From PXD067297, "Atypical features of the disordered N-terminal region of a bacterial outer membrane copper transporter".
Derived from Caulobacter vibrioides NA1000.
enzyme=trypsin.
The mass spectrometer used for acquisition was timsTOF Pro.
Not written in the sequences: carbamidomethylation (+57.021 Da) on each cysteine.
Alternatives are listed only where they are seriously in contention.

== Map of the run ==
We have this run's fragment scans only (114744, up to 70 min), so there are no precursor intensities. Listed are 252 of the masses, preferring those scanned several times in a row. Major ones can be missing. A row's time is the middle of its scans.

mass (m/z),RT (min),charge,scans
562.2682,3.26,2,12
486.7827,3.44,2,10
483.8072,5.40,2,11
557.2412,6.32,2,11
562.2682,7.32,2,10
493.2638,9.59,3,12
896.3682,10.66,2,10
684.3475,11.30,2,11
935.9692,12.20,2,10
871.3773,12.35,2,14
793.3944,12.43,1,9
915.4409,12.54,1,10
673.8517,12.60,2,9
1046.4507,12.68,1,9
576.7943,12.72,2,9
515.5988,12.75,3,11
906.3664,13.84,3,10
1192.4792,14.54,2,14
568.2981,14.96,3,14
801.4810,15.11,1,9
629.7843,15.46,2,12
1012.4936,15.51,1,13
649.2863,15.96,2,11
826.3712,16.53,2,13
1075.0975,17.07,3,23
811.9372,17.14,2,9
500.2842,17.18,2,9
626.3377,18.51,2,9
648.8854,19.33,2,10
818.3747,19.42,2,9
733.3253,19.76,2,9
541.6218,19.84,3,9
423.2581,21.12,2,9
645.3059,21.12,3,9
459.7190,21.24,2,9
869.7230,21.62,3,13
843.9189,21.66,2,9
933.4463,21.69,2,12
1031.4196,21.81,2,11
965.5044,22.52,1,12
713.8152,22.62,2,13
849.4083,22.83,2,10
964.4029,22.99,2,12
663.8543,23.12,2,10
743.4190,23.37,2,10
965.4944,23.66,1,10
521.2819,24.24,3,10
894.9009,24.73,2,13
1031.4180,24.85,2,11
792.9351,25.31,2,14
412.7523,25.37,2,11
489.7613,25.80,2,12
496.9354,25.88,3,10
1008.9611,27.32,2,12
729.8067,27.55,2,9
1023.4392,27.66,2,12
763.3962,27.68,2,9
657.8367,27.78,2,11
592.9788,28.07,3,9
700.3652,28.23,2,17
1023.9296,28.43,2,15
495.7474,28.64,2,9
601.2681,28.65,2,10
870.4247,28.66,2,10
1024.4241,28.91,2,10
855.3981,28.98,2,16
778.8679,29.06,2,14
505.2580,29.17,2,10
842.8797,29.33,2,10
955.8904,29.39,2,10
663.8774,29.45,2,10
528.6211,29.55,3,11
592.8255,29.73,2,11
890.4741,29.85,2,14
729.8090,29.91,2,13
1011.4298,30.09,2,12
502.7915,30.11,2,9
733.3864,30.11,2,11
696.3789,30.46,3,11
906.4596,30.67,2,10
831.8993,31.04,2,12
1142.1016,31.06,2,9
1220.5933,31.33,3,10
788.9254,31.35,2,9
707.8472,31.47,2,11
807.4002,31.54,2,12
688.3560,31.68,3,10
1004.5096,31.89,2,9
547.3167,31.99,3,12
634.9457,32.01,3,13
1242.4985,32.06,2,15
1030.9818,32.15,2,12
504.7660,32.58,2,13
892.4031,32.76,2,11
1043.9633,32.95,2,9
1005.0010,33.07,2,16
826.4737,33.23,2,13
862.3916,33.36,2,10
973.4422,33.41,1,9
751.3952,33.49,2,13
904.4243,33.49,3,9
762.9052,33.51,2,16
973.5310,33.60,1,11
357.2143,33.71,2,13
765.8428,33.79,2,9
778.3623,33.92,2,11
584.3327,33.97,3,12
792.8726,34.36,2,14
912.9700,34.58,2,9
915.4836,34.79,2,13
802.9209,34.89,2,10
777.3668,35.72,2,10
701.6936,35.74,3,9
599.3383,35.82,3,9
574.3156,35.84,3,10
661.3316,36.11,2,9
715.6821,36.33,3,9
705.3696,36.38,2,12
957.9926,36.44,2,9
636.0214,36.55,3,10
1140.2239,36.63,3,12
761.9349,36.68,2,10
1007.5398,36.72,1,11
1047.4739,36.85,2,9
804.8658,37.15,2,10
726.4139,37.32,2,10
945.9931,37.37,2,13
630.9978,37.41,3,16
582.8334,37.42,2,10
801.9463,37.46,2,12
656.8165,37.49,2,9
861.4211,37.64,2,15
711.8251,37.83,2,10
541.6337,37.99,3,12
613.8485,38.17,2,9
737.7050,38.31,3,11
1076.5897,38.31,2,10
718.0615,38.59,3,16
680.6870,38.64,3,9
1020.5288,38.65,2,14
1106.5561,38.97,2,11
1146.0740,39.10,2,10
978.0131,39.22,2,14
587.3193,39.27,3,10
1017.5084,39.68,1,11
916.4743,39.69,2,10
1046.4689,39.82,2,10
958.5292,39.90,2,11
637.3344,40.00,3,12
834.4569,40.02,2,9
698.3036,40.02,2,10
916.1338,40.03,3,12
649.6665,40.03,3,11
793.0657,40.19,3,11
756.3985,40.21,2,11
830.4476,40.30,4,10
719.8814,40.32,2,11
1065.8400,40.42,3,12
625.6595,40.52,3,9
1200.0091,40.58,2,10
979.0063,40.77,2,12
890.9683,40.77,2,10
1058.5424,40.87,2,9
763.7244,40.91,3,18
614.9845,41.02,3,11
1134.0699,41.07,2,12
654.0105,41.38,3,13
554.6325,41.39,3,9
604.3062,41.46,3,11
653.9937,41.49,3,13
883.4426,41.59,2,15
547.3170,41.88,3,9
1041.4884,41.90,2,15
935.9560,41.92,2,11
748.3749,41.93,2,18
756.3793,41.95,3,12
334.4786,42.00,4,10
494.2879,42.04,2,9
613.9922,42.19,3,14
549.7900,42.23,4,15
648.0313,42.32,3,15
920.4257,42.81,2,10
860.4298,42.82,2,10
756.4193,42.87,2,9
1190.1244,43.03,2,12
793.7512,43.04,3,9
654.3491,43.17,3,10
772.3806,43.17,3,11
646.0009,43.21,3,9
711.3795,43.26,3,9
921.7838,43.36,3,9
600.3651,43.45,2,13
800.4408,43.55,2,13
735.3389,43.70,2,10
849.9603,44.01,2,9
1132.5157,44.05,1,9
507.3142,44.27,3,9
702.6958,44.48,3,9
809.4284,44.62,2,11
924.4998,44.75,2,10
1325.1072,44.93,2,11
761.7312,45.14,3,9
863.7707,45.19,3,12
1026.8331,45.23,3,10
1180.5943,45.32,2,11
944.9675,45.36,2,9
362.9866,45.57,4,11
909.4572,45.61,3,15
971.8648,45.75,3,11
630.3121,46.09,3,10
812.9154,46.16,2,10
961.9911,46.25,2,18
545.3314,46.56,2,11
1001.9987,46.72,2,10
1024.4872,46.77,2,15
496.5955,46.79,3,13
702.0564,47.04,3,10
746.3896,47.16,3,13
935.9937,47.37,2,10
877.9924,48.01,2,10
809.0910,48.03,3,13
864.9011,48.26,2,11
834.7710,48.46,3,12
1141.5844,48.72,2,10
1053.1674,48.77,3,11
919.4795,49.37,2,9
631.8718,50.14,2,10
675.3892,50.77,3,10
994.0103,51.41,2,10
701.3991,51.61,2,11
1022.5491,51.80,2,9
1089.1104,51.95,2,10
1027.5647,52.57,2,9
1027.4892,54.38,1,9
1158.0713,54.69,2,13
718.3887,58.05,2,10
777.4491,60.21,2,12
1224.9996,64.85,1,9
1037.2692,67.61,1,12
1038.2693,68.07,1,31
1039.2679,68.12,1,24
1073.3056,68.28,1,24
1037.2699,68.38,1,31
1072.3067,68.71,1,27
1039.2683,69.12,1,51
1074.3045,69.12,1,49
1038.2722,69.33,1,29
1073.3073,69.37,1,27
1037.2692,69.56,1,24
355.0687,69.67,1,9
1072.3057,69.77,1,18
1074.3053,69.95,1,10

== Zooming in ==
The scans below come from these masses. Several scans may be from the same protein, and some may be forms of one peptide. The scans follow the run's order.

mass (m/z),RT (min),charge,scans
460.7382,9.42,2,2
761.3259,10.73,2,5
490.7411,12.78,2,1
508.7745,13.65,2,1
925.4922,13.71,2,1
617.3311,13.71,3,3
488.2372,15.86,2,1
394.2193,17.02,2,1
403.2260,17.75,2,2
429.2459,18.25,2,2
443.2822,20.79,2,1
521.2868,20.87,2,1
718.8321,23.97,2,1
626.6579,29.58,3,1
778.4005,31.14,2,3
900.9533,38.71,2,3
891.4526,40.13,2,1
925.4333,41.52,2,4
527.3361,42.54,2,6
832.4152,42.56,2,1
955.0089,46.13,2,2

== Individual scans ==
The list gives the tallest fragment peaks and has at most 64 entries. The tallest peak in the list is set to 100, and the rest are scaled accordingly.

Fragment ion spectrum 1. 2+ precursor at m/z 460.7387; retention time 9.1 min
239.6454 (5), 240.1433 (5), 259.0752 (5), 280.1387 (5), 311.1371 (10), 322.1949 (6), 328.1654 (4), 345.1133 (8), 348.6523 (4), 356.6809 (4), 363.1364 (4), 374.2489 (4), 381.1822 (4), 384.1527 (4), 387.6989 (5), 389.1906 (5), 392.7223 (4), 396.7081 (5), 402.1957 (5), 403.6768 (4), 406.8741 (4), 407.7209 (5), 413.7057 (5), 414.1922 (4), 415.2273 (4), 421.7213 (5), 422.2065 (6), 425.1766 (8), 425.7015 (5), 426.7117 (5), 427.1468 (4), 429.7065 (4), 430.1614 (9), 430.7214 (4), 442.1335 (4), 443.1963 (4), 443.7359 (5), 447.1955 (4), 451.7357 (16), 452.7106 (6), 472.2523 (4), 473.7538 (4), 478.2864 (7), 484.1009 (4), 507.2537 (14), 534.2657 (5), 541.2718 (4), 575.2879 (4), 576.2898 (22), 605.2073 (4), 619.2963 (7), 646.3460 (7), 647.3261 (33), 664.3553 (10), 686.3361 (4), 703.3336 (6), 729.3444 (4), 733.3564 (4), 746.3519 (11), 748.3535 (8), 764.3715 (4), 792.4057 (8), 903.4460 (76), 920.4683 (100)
Peak annotations:
478.2864	y3 +FRR
664.3553	y5 +AD
792.4057	y6 +Q
396.7081	y6++
328.1654	b3 +QQA
443.1963	b4 +D
746.3519	b6 +FR
576.2898	y4-NH3
646.3460	y5-H2O
647.3261	y5-NH3
387.6989	y6-H2O++
311.1371	b3-NH3
425.1766	b4-H2O
729.3444	b6-NH3
451.7357	precursor-H2O++
920.4683	precursor
Best match: QQADFRR (prob. 0.95)
From: Outer membrane protein (CCNA_00201, A0A0H3C5D4)

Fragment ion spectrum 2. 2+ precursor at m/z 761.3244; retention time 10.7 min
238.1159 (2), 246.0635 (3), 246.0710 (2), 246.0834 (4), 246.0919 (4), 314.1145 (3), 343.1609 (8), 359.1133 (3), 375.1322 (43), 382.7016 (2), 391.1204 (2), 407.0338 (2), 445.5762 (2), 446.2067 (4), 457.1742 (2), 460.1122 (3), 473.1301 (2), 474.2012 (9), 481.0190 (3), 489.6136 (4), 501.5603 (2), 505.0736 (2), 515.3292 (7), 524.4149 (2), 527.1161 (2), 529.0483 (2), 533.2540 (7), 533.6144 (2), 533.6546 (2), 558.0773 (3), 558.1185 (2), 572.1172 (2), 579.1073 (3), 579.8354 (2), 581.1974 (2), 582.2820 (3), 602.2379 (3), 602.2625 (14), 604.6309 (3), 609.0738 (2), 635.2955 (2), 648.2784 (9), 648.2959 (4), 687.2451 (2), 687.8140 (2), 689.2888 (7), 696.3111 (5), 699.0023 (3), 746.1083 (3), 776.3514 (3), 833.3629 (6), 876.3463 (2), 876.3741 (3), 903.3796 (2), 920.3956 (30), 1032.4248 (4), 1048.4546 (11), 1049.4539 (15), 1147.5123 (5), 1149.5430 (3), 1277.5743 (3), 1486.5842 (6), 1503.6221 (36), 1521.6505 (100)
Peak annotations: none
Best match: not identified
Several fragments fit a peptide of similar m/z: MNEVQSGQNGEEAK [z=2] - b2 246.0919, b3 375.1322, b4 474.2012, y5 533.2540, b5 602.2625, b6 689.2888

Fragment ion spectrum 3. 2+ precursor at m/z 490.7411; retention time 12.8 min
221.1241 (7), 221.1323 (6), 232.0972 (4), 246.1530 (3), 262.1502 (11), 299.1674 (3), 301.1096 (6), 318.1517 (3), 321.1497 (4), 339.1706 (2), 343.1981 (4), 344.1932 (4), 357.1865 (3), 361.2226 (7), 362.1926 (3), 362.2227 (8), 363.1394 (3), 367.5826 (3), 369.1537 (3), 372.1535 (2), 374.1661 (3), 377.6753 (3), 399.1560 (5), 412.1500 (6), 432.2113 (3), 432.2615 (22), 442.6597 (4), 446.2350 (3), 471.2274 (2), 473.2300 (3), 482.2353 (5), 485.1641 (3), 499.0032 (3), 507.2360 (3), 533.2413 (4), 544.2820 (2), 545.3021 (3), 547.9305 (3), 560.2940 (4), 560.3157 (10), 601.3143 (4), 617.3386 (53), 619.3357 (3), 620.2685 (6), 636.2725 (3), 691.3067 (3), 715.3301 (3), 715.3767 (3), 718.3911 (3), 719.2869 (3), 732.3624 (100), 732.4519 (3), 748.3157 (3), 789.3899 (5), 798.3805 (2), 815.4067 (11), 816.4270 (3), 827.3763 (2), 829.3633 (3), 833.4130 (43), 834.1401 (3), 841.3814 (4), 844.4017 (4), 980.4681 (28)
Peak annotations:
262.1502	y2 +SR
361.2226	y3 +V
432.2615	y4 +A
560.3157	y5 +Q
617.3386	y6 +G
732.3624	y7 +D
833.4130	y8 +T
620.2685	b6
344.1932	y3-NH3
715.3301	y7-NH3
815.4067	y8-H2O
221.1323	a2
482.2353	precursor-NH3++
372.1535	int. DGQA
Best match: FTDGQAVSR (prob. 0.99)
From: Periplasmic multidrug efflux lipoprotein (CCNA_01261, A0A0H3C6X3)

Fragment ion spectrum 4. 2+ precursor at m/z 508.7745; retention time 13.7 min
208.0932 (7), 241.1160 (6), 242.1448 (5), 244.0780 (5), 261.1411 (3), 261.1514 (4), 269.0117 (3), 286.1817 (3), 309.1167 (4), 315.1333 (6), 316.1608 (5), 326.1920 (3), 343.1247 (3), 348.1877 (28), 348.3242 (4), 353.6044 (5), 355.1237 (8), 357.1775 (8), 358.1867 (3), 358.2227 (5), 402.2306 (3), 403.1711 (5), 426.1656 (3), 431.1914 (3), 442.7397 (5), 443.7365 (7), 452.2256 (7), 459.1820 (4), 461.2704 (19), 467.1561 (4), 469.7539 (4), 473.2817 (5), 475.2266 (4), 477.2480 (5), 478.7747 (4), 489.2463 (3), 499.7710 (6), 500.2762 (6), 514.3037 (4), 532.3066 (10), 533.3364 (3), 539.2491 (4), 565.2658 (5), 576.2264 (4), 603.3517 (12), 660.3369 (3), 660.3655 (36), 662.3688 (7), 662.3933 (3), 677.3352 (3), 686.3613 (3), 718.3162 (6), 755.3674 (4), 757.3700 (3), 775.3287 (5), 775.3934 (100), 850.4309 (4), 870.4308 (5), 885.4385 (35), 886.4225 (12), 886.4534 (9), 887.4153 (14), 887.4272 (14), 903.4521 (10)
Peak annotations:
261.1514	y3 +GGK
348.1877	y4 +S
461.2704	y5 +I
532.3066	y6 +A
603.3517	y7 +A
660.3655	y8 +G
775.3934	y9 +D
903.4521	y10 +Q
452.2256	y10++
357.1775	b3 +IQD
870.4308	b10
514.3037	y6-H2O
885.4385	y10-H2O
886.4225	y10-NH3
539.2491	b6-NH3
499.7710	precursor-H2O++
500.2762	precursor-H2O++ M+1
Best match: IQDGAAISGGK (prob. 0.98)
From: Periplasmic multidrug efflux lipoprotein (CCNA_01261, A0A0H3C6X3)

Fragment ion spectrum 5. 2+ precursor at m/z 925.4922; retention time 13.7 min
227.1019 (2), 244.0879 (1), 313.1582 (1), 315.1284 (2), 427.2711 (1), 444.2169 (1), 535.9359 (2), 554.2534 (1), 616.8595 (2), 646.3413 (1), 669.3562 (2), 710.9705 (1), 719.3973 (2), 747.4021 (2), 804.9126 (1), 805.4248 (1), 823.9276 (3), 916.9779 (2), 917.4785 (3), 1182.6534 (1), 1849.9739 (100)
Peak annotations:
747.4021	y17++
804.9126	y18++ +D
669.3562	b7
823.9276	b18++
916.9779	precursor-NH3++
1849.9739	precursor
Best match: IQDGAAISGGKPGGPKPDGK (prob. 0.60)
From: Periplasmic multidrug efflux lipoprotein (CCNA_01261, A0A0H3C6X3), if the peptide is right

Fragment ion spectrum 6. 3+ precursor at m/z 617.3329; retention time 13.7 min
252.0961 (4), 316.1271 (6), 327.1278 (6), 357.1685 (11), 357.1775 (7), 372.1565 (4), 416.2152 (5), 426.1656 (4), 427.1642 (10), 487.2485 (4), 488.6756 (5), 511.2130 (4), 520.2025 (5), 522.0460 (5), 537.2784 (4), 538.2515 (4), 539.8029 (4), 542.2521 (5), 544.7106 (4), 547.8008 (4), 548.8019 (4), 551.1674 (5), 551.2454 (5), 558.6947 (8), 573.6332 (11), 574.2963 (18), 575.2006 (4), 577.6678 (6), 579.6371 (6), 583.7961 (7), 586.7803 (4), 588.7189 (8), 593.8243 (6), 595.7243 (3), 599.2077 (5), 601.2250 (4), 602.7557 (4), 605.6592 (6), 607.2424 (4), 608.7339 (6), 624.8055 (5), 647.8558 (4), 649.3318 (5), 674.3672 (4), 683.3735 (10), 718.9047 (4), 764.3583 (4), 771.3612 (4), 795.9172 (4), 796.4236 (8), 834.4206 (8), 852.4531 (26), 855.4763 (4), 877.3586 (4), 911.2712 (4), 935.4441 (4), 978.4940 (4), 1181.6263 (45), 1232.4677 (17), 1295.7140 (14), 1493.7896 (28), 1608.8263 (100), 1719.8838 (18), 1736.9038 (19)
Against scan 4, the neutral mass is about 833.44 Da heavier. Shared peaks include that scan's b3. Shifted by that mass: scan 4's y4 to 1181.6263 (y13 here), y8 to 1493.7896 (y17 here), y9 to 1608.8263 (y18 here), y10 to 1736.9038 (y19 here).
Peak annotations:
416.2152	y4
852.4531	y9
547.8008	y12++ +GGK
1181.6263	y13 +S
647.8558	y14++ +I
683.3735	y15++ +A
718.9047	y16++ +A
1493.7896	y17 +G
1608.8263	y18 +D
1736.9038	y19 +Q
579.6371	y19+++
357.1775	b3 +IQD
674.3672	y15-H2O++
795.9172	y18-H2O++
1719.8838	y19-NH3
538.2515	b6-H2O
Best match: IQDGAAISGGKPGGPKPDGK (prob. 0.99)
From: Periplasmic multidrug efflux lipoprotein (CCNA_01261, A0A0H3C6X3)

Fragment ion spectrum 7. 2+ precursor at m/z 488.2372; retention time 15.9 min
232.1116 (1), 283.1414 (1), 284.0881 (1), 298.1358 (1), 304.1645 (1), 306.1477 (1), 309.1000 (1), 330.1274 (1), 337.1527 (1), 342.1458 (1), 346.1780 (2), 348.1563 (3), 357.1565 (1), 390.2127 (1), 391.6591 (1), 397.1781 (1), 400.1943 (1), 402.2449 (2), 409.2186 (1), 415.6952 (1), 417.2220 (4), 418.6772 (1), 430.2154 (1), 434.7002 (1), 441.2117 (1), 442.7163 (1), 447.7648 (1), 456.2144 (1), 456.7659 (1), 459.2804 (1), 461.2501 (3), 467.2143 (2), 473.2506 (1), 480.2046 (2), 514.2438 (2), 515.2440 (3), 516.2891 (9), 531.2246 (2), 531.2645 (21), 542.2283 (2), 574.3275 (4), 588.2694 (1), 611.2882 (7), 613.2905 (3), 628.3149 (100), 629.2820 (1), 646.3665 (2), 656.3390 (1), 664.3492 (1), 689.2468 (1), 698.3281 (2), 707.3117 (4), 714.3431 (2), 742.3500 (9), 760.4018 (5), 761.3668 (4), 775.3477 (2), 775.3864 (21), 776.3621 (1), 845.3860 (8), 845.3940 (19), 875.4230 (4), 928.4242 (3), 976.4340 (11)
Peak annotations:
417.2220	y4
531.2645	y5 +N
628.3149	y6 +P
775.3864	y7 +F
348.1563	b3 +AEF
400.1943	y4-NH3
611.2882	y6-NH3
306.1477	y6-NH3++
542.2283	b5-NH3
283.1414	int. PNA
Best match: AEFPNANGR (prob. 0.99)
From: Periplasmic multidrug efflux lipoprotein (CCNA_01261, A0A0H3C6X3)
Apparently also in the isolation window: VDDALNATR [z=2] - b3 330.1274, y4 461.2501, y7 760.4018, y8 875.4230

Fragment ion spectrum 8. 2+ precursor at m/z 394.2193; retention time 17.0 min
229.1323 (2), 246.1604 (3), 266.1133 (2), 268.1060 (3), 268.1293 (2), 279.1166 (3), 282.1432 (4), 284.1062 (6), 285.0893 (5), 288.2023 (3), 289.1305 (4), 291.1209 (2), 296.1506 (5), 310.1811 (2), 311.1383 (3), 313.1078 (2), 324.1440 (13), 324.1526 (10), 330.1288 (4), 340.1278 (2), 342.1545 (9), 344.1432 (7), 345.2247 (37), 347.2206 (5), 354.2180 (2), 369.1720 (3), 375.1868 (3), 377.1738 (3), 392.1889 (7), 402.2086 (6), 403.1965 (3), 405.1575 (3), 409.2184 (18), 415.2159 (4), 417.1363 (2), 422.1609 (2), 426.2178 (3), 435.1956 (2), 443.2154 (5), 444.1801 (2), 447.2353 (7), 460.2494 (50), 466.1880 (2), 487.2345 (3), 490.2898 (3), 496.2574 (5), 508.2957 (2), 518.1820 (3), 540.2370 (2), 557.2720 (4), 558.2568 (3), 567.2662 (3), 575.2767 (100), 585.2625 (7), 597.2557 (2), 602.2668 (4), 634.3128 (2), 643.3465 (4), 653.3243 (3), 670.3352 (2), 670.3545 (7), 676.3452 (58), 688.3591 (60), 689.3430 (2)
Peak annotations:
246.1604	y2 +AR
345.2247	y3 +V
460.2494	y4 +D
575.2767	y5 +D
688.3591	y6 +L
443.2154	b4
229.1323	y2-NH3
557.2720	y5-H2O
558.2568	y5-NH3
670.3545	y6-H2O
310.1811	b3-H2O
415.2159	a4
330.1288	int. DDV
344.1432	int. LDD
Best match: VLDDVAR (prob. 0.99)
From: Outer membrane protein (CCNA_00201, A0A0H3C5D4)

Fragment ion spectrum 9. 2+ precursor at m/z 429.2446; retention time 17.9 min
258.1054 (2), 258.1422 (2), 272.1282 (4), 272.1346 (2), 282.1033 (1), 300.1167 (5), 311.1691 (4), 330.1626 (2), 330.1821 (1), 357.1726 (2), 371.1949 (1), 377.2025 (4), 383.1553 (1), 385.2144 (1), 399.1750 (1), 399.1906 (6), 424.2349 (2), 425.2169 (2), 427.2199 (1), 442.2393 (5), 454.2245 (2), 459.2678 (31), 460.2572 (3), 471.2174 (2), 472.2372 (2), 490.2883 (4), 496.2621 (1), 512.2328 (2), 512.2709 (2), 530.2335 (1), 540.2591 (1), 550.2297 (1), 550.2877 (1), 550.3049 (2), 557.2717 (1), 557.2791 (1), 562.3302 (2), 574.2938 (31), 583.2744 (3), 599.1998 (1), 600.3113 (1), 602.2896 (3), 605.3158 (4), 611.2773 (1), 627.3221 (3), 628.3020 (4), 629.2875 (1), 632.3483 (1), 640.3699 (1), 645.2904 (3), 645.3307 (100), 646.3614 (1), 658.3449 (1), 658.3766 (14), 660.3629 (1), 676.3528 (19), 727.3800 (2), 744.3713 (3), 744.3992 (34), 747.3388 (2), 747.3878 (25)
Peak annotations:
459.2678	y4
574.2938	y5 +D
645.3307	y6 +A
744.3992	y7 +V
272.1346	y2-NH3
385.2144	y3-NH3
442.2393	y4-NH3
557.2717	y5-NH3
627.3221	y6-H2O
628.3020	y6-NH3
727.3800	y7-NH3
Best match: IVADGLNR (prob. 0.99)
From: Periplasmic multidrug efflux lipoprotein (CCNA_01261, A0A0H3C6X3)

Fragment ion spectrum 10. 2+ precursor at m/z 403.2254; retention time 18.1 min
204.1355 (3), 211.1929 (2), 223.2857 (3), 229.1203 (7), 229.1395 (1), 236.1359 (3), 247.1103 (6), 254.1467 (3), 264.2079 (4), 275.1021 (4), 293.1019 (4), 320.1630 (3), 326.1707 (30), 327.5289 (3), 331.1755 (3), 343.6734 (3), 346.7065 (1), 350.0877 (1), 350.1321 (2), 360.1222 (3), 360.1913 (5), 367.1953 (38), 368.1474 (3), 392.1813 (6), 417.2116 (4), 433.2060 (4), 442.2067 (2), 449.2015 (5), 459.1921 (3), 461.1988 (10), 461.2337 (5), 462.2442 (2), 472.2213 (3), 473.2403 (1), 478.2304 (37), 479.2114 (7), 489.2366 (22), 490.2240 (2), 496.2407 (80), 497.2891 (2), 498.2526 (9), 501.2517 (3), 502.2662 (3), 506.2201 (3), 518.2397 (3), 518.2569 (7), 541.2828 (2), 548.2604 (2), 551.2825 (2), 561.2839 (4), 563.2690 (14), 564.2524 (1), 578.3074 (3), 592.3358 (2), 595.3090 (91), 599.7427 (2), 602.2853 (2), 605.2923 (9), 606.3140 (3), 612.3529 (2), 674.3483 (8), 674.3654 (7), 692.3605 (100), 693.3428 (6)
Peak annotations: none
Best match: not identified

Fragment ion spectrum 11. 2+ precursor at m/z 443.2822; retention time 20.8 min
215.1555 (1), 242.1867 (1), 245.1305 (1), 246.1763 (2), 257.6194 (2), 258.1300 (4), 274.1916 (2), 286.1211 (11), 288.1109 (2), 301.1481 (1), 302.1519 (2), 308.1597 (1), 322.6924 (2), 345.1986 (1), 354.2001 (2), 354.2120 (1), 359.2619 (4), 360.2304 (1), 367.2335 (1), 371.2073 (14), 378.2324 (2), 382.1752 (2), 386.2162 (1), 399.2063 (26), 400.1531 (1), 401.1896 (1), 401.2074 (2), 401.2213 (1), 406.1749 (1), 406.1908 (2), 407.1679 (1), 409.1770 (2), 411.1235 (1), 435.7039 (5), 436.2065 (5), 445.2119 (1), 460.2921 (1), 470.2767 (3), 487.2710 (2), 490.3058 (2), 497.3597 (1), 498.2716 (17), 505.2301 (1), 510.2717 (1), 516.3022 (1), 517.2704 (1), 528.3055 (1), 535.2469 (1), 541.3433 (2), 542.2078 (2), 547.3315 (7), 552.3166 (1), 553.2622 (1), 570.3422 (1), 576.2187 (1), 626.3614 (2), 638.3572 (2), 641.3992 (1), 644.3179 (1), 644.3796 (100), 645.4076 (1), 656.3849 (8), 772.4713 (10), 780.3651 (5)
Peak annotations:
246.1763	y2 +VK
359.2619	y3 +L
490.3058	y4 +M
547.3315	y5 +G
644.3796	y6 +P
322.6924	y6++
772.4713	y7 +K
242.1867	b2 +LK
378.2324	y7-NH3++
510.2717	b5-NH3
245.1305	int. ML
286.1211	int. PGM
302.1519	int. GML
399.2063	int. PGML
401.2213	int. GMLV
498.2716	int. PGMLV
Best match: LKPGMLVK (prob. 0.99)
From: Periplasmic multidrug efflux lipoprotein (CCNA_01261, A0A0H3C6X3)

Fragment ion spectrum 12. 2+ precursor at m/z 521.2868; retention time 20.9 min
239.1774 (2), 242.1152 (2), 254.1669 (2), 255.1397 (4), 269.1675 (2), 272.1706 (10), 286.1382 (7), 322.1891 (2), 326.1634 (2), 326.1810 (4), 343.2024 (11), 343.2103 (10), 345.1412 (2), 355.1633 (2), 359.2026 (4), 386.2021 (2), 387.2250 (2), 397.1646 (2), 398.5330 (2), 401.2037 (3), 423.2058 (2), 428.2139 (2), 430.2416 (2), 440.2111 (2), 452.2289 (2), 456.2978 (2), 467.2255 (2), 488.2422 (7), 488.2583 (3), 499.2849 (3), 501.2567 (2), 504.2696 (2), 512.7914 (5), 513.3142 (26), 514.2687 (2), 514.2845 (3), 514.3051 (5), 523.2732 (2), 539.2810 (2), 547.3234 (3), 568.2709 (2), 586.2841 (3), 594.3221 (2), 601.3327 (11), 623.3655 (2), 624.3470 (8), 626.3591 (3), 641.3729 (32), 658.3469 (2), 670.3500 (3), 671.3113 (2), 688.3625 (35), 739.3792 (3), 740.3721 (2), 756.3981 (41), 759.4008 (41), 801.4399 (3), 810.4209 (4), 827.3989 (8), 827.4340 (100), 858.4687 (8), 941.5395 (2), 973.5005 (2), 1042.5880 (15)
Peak annotations:
272.1706	y2 +PR
343.2103	y3 +A
456.2978	y4 +I
513.3142	y5 +G
641.3729	y6 +Q
756.3981	y7 +D
827.4340	y8 +A
401.2037	b4
586.2841	b6 +QG
326.1810	y3-NH3
624.3470	y6-NH3
739.3792	y7-NH3
810.4209	y8-NH3
568.2709	b6-H2O
428.2139	int. LADQ
Best match: TLADQGIAPR (prob. 0.99)
From: Periplasmic multidrug efflux lipoprotein (CCNA_01261, A0A0H3C6X3)

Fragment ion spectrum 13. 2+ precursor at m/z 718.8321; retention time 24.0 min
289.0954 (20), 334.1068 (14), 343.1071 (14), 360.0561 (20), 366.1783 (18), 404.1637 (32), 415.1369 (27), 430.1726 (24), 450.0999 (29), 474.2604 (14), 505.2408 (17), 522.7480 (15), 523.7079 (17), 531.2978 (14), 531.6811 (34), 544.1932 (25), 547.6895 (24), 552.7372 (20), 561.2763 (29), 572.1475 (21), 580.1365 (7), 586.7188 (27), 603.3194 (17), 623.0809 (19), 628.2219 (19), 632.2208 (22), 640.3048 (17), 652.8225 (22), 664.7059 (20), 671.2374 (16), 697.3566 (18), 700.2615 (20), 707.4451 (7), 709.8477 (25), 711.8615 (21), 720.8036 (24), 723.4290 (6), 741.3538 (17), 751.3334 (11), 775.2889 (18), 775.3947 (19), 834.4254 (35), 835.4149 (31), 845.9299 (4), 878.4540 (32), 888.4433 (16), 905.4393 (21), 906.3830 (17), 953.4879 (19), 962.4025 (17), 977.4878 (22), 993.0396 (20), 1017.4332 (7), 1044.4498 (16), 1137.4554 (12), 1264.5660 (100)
Peak annotations:
474.2604	y4
531.2978	y5 +G
834.4254	y8 +MTA
905.4393	y9 +A
1264.5660	y12 +QCA
906.3830	b9
Best match: TAQCAAMTAGLEGR (prob. 0.90)
From: Uncharacterized protein (CCNA_03890, A0A0H3IC32)

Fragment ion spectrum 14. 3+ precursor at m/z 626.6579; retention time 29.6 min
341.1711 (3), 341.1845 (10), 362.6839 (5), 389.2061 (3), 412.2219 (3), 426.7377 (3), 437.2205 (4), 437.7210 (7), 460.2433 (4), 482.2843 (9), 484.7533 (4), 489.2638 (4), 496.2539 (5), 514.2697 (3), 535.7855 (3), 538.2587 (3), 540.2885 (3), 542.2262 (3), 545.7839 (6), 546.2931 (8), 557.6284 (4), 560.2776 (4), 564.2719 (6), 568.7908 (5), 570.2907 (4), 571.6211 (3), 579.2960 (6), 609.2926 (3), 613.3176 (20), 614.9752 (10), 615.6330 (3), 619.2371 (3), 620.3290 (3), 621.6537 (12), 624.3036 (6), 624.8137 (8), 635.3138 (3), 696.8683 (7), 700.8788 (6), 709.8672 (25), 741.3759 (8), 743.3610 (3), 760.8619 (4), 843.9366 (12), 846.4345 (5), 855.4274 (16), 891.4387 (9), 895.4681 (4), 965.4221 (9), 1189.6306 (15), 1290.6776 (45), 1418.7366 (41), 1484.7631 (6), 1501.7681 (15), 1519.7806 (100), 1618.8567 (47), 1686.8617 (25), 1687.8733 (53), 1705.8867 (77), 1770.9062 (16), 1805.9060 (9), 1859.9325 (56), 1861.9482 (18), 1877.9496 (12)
Peak annotations:
538.2587	y4
635.3138	y5 +P
496.2539	y8++ +AER
545.7839	y9++ +V
1189.6306	y10 +V
1290.6776	y11 +T
1418.7366	y12 +Q
709.8672	y12++
1519.7806	y13 +T
1618.8567	y14 +V
540.2885	y14+++
1705.8867	y15 +S
460.2433	b5
1501.7681	y13-H2O
1687.8733	y15-H2O
895.4681	y16-NH3++
341.1845	b4-H2O
570.2907	b6-H2O
Best match: ATSVTQTVVAERPFTDR (prob. 0.99)
From: Periplasmic multidrug efflux lipoprotein (CCNA_01261, A0A0H3C6X3)

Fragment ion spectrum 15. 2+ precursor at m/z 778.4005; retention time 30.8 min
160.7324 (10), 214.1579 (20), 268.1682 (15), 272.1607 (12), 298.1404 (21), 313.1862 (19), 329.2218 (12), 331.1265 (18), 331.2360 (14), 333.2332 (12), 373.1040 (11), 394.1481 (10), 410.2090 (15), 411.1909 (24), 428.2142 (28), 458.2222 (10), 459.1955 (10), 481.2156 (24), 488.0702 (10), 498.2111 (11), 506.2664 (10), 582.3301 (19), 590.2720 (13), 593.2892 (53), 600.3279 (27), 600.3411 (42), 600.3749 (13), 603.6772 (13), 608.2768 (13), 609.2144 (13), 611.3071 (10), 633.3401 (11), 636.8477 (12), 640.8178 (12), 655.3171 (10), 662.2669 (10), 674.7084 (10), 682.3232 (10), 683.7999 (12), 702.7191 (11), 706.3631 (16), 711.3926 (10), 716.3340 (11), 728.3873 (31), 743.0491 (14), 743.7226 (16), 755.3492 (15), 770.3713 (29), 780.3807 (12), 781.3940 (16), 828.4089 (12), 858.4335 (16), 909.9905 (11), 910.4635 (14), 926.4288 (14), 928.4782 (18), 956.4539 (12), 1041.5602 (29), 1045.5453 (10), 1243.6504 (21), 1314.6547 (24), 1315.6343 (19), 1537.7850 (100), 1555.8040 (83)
Peak annotations:
331.2360	y3 +ALK
600.3411	y6 +PDG
728.3873	y7 +Q
928.4782	y9 +AE
1041.5602	y10 +L
1314.6547	y13 +ADS
313.1862	b3 +QLA
428.2142	b4 +D
828.4089	b8
956.4539	b9 +Q
582.3301	y6-H2O
910.4635	y9-H2O
410.2090	b4-H2O
411.1909	b4-NH3
498.2111	b5-NH3
611.3071	b6-NH3
214.1579	a2
1555.8040	precursor
272.1607	int. SLA
Best match: QLADSLAEQPDGALK (prob. 0.99)
From: Conserved hypothetical cytosolic protein (CCNA_00380, A0A0H3C5R2)

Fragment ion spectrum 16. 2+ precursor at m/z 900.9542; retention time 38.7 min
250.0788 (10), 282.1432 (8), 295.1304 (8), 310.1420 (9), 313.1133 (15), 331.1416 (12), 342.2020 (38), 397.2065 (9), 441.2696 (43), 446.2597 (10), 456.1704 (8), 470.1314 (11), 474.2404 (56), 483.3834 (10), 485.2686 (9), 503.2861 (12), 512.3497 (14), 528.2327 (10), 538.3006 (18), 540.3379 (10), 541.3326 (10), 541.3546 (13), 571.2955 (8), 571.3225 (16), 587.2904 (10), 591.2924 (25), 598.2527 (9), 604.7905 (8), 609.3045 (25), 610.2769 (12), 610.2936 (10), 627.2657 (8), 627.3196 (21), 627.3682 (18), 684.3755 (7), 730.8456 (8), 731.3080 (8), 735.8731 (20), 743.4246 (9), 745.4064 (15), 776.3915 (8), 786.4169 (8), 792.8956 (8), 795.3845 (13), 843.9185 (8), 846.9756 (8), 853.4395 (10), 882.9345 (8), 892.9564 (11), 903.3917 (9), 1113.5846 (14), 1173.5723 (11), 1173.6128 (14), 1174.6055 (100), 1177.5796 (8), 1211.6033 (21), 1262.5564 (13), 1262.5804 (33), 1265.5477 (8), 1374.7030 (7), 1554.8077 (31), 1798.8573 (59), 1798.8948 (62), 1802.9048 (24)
Peak annotations: none
Best match: not identified
Several fragments fit a peptide of similar m/z: VIEVVSDDAELEGEIGK [z=2] - b3 342.2020, b4 441.2696, y4 446.2597, y5 503.2861, b5 540.3379, b6 627.3682, y7 745.4064, y12 1262.5804

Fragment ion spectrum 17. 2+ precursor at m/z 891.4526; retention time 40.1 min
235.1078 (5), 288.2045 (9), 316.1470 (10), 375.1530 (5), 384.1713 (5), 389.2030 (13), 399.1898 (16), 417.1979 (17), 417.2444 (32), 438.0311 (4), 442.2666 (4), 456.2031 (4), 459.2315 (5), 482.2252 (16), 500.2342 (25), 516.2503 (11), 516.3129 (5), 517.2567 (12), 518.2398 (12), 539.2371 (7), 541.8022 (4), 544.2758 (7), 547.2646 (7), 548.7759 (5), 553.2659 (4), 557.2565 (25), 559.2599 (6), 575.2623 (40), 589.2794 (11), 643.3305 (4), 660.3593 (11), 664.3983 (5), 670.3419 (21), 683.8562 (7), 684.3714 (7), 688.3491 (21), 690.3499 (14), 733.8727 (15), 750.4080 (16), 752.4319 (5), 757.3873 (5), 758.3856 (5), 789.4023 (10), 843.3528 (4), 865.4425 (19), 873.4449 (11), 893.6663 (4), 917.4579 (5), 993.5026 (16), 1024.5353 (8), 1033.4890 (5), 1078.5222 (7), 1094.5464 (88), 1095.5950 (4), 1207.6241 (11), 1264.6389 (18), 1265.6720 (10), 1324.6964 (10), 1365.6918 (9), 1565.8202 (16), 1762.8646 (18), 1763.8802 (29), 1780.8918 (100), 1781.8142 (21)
Peak annotations:
288.2045	y2 +IR
417.2444	y3 +E
516.3129	y4 +V
750.4080	y6 +SF
865.4425	y7 +D
993.5026	y8 +Q
1094.5464	y9 +T
1207.6241	y10 +I
1264.6389	y11 +G
1365.6918	y12 +T
733.8727	y13++ +T
1565.8202	y14 +V
316.1470	b3 +TDV
417.1979	b4 +T
518.2398	b5 +T
575.2623	b6 +G
688.3491	b7 +I
789.4023	b8 +T
917.4579	b9 +Q
399.1898	b4-H2O
500.2342	b5-H2O
557.2565	b6-H2O
670.3419	b7-H2O
389.2030	a4
660.3593	a7
235.1078	int. SF
Best match: TDVTTGITQDSFVEIR (prob. 0.99)
From: Periplasmic multidrug efflux lipoprotein (CCNA_01261, A0A0H3C6X3)

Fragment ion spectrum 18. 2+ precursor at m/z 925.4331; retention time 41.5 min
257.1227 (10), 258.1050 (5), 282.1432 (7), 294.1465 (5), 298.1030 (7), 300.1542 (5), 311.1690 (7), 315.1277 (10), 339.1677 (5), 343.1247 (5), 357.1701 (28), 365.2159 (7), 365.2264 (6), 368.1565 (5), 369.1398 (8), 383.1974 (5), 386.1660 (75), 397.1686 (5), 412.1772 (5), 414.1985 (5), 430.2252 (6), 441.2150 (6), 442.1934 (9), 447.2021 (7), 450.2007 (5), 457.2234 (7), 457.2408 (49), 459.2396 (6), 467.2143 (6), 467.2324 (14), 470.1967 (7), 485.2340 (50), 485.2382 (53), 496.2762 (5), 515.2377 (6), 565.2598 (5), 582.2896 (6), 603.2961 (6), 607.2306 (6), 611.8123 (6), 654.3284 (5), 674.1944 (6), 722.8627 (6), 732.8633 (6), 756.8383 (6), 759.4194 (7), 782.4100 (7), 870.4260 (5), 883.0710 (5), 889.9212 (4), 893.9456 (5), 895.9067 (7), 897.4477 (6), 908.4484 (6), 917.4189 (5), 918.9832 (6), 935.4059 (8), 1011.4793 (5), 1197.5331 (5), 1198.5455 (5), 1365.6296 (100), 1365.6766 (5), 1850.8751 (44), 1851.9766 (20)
Peak annotations: none
Best match: not identified

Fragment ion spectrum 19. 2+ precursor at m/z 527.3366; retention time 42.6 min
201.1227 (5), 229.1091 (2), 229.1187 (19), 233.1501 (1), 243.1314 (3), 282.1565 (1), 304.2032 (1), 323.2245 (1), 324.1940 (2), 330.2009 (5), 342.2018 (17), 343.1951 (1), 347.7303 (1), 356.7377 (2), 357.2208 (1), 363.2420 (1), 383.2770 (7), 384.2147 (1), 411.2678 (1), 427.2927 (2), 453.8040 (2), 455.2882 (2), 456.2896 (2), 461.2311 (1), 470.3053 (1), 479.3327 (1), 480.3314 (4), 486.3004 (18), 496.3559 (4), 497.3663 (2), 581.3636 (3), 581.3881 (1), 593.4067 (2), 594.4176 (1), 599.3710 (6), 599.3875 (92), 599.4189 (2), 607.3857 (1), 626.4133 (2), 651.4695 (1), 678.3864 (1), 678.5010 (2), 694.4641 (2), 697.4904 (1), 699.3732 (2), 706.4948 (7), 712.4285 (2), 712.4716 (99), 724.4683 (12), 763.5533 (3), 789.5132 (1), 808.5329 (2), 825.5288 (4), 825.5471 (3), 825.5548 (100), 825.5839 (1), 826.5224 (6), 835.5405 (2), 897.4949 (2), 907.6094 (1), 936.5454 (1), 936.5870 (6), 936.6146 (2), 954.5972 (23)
Peak annotations:
233.1501	y2 +LT
330.2009	y3 +P
486.3004	y4 +R
599.3875	y5 +L
712.4716	y6 +I
356.7377	y6++
825.5548	y7 +I
954.5972	y8 +E
229.1187	b2 +VE
342.2018	b3 +I
455.2882	b4 +I
724.4683	b6 +LR
411.2678	b7++ +P
581.3881	y5-H2O
694.4641	y6-H2O
347.7303	y6-H2O++
808.5329	y7-NH3
936.5870	y8-H2O
324.1940	b3-H2O
201.1227	a2
427.2927	a4
243.1314	int. EI
383.2770	int. ILR
480.3314	int. ILRP
Best match: VEIILRPLT (prob. 0.99)
From: Outer membrane protein (CCNA_00201, A0A0H3C5D4)

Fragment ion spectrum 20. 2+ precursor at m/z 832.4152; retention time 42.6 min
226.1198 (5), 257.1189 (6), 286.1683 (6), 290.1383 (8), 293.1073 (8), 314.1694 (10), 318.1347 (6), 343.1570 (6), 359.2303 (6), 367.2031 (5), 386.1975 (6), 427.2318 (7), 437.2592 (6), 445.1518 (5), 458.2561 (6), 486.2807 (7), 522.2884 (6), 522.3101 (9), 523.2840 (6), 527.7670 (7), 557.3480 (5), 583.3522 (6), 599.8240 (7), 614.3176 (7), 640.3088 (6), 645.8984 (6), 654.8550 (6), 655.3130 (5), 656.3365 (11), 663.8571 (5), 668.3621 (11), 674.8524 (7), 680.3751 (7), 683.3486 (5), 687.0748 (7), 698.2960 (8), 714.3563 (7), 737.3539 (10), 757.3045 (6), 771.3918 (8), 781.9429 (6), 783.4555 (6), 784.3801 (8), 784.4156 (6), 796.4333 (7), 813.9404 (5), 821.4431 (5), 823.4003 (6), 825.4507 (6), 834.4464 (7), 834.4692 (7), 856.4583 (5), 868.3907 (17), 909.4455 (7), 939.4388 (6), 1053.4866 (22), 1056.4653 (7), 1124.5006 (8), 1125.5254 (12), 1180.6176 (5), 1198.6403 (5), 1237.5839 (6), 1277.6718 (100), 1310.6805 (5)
Peak annotations:
698.2960	y5
868.3907	y7 +IG
939.4388	y8 +A
1053.4866	y10 +GG
1124.5006	y11 +A
1237.5839	y12 +L
427.2318	b6
668.3621	b9 +LAG
796.4333	b11 +GA
522.3101	b7-H2O
823.4003	precursor-H2O++
Best match: GAGIGALAGGAIGNYMDR (prob. 0.90)
From: Outer membrane protein (CCNA_00201, A0A0H3C5D4)

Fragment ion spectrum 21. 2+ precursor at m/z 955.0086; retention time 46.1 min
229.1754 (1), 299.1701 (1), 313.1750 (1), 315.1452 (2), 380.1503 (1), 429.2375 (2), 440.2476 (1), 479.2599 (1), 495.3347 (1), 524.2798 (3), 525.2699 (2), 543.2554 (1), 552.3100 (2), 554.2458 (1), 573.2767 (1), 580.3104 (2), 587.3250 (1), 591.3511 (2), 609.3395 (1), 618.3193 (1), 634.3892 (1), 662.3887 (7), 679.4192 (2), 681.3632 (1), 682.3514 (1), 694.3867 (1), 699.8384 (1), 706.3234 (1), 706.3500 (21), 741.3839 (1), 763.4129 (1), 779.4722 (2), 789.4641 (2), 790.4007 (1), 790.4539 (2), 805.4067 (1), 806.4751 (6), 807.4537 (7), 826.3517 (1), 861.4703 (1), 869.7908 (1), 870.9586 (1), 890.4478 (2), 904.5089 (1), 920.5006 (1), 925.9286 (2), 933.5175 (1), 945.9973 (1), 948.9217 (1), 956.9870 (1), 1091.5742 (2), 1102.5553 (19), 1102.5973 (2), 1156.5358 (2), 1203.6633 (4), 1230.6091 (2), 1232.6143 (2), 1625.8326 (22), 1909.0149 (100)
Peak annotations:
706.3500	y6
1102.5553	y10
1230.6091	y11 +Q
1625.8326	y15
679.4192	b7
904.5089	b9 +QP
1203.6633	b12 +DAL
699.8384	y13-NH3++
591.3511	b6-NH3
662.3887	b7-NH3
789.4641	b8-H2O
790.4539	b8-NH3
945.9973	precursor-H2O++
1909.0149	precursor
299.1701	int. INA
524.2798	int. PINAQ
Best match: IGLPINAQPDALPGETFR (prob. 0.90)
From: Periplasmic multidrug efflux lipoprotein (CCNA_01261, A0A0H3C6X3)

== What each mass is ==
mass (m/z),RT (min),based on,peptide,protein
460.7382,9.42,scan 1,QQADFRR,Outer membrane protein (A0A0H3C5D4)
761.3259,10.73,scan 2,not assigned,-
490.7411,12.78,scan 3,FTDGQAVSR,Periplasmic multidrug efflux lipoprotein (A0A0H3C6X3)
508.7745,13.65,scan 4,IQDGAAISGGK,Periplasmic multidrug efflux lipoprotein (A0A0H3C6X3)
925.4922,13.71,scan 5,IQDGAAISGGKPGGPKPDGK (uncertain),"Periplasmic multidrug efflux lipoprotein (A0A0H3C6X3), if the peptide is right"
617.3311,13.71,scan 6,IQDGAAISGGKPGGPKPDGK,Periplasmic multidrug efflux lipoprotein (A0A0H3C6X3)
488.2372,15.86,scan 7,AEFPNANGR,Periplasmic multidrug efflux lipoprotein (A0A0H3C6X3)
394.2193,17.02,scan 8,VLDDVAR,Outer membrane protein (A0A0H3C5D4)
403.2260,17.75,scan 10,not assigned,-
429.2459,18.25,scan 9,IVADGLNR,Periplasmic multidrug efflux lipoprotein (A0A0H3C6X3)
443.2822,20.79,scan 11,LKPGMLVK,Periplasmic multidrug efflux lipoprotein (A0A0H3C6X3)
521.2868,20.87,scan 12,TLADQGIAPR,Periplasmic multidrug efflux lipoprotein (A0A0H3C6X3)
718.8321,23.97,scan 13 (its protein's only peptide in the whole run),TAQCAAMTAGLEGR,Uncharacterized protein (A0A0H3IC32) (rests on one peptide)
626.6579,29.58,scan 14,ATSVTQTVVAERPFTDR,Periplasmic multidrug efflux lipoprotein (A0A0H3C6X3)
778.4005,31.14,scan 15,QLADSLAEQPDGALK,Conserved hypothetical cytosolic protein (A0A0H3C5R2)
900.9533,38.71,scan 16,not assigned,-
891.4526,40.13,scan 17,TDVTTGITQDSFVEIR,Periplasmic multidrug efflux lipoprotein (A0A0H3C6X3)
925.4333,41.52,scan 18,not assigned,-
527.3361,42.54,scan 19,VEIILRPLT,Outer membrane protein (A0A0H3C5D4)
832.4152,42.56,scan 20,GAGIGALAGGAIGNYMDR,Outer membrane protein (A0A0H3C5D4)
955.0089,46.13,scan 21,IGLPINAQPDALPGETFR,Periplasmic multidrug efflux lipoprotein (A0A0H3C6X3)

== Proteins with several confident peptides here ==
- Scans 1, 8, 19 and 20: 4 peptides of Outer membrane protein (CCNA_00201, A0A0H3C5D4). These scans cover residues 71-95, 135-141 and 218-226 of its 226 residues.
- Scans 3, 4, 6, 7, 9, 11, 12, 14, 17 and 21: 10 peptides of Periplasmic multidrug efflux lipoprotein (CCNA_01261, A0A0H3C6X3). These scans cover residues 41-57, 85-93, 128-137, 216-233, 254-270, 312-327 and 336-363 of its 371 residues. Scan 5 may belong here too.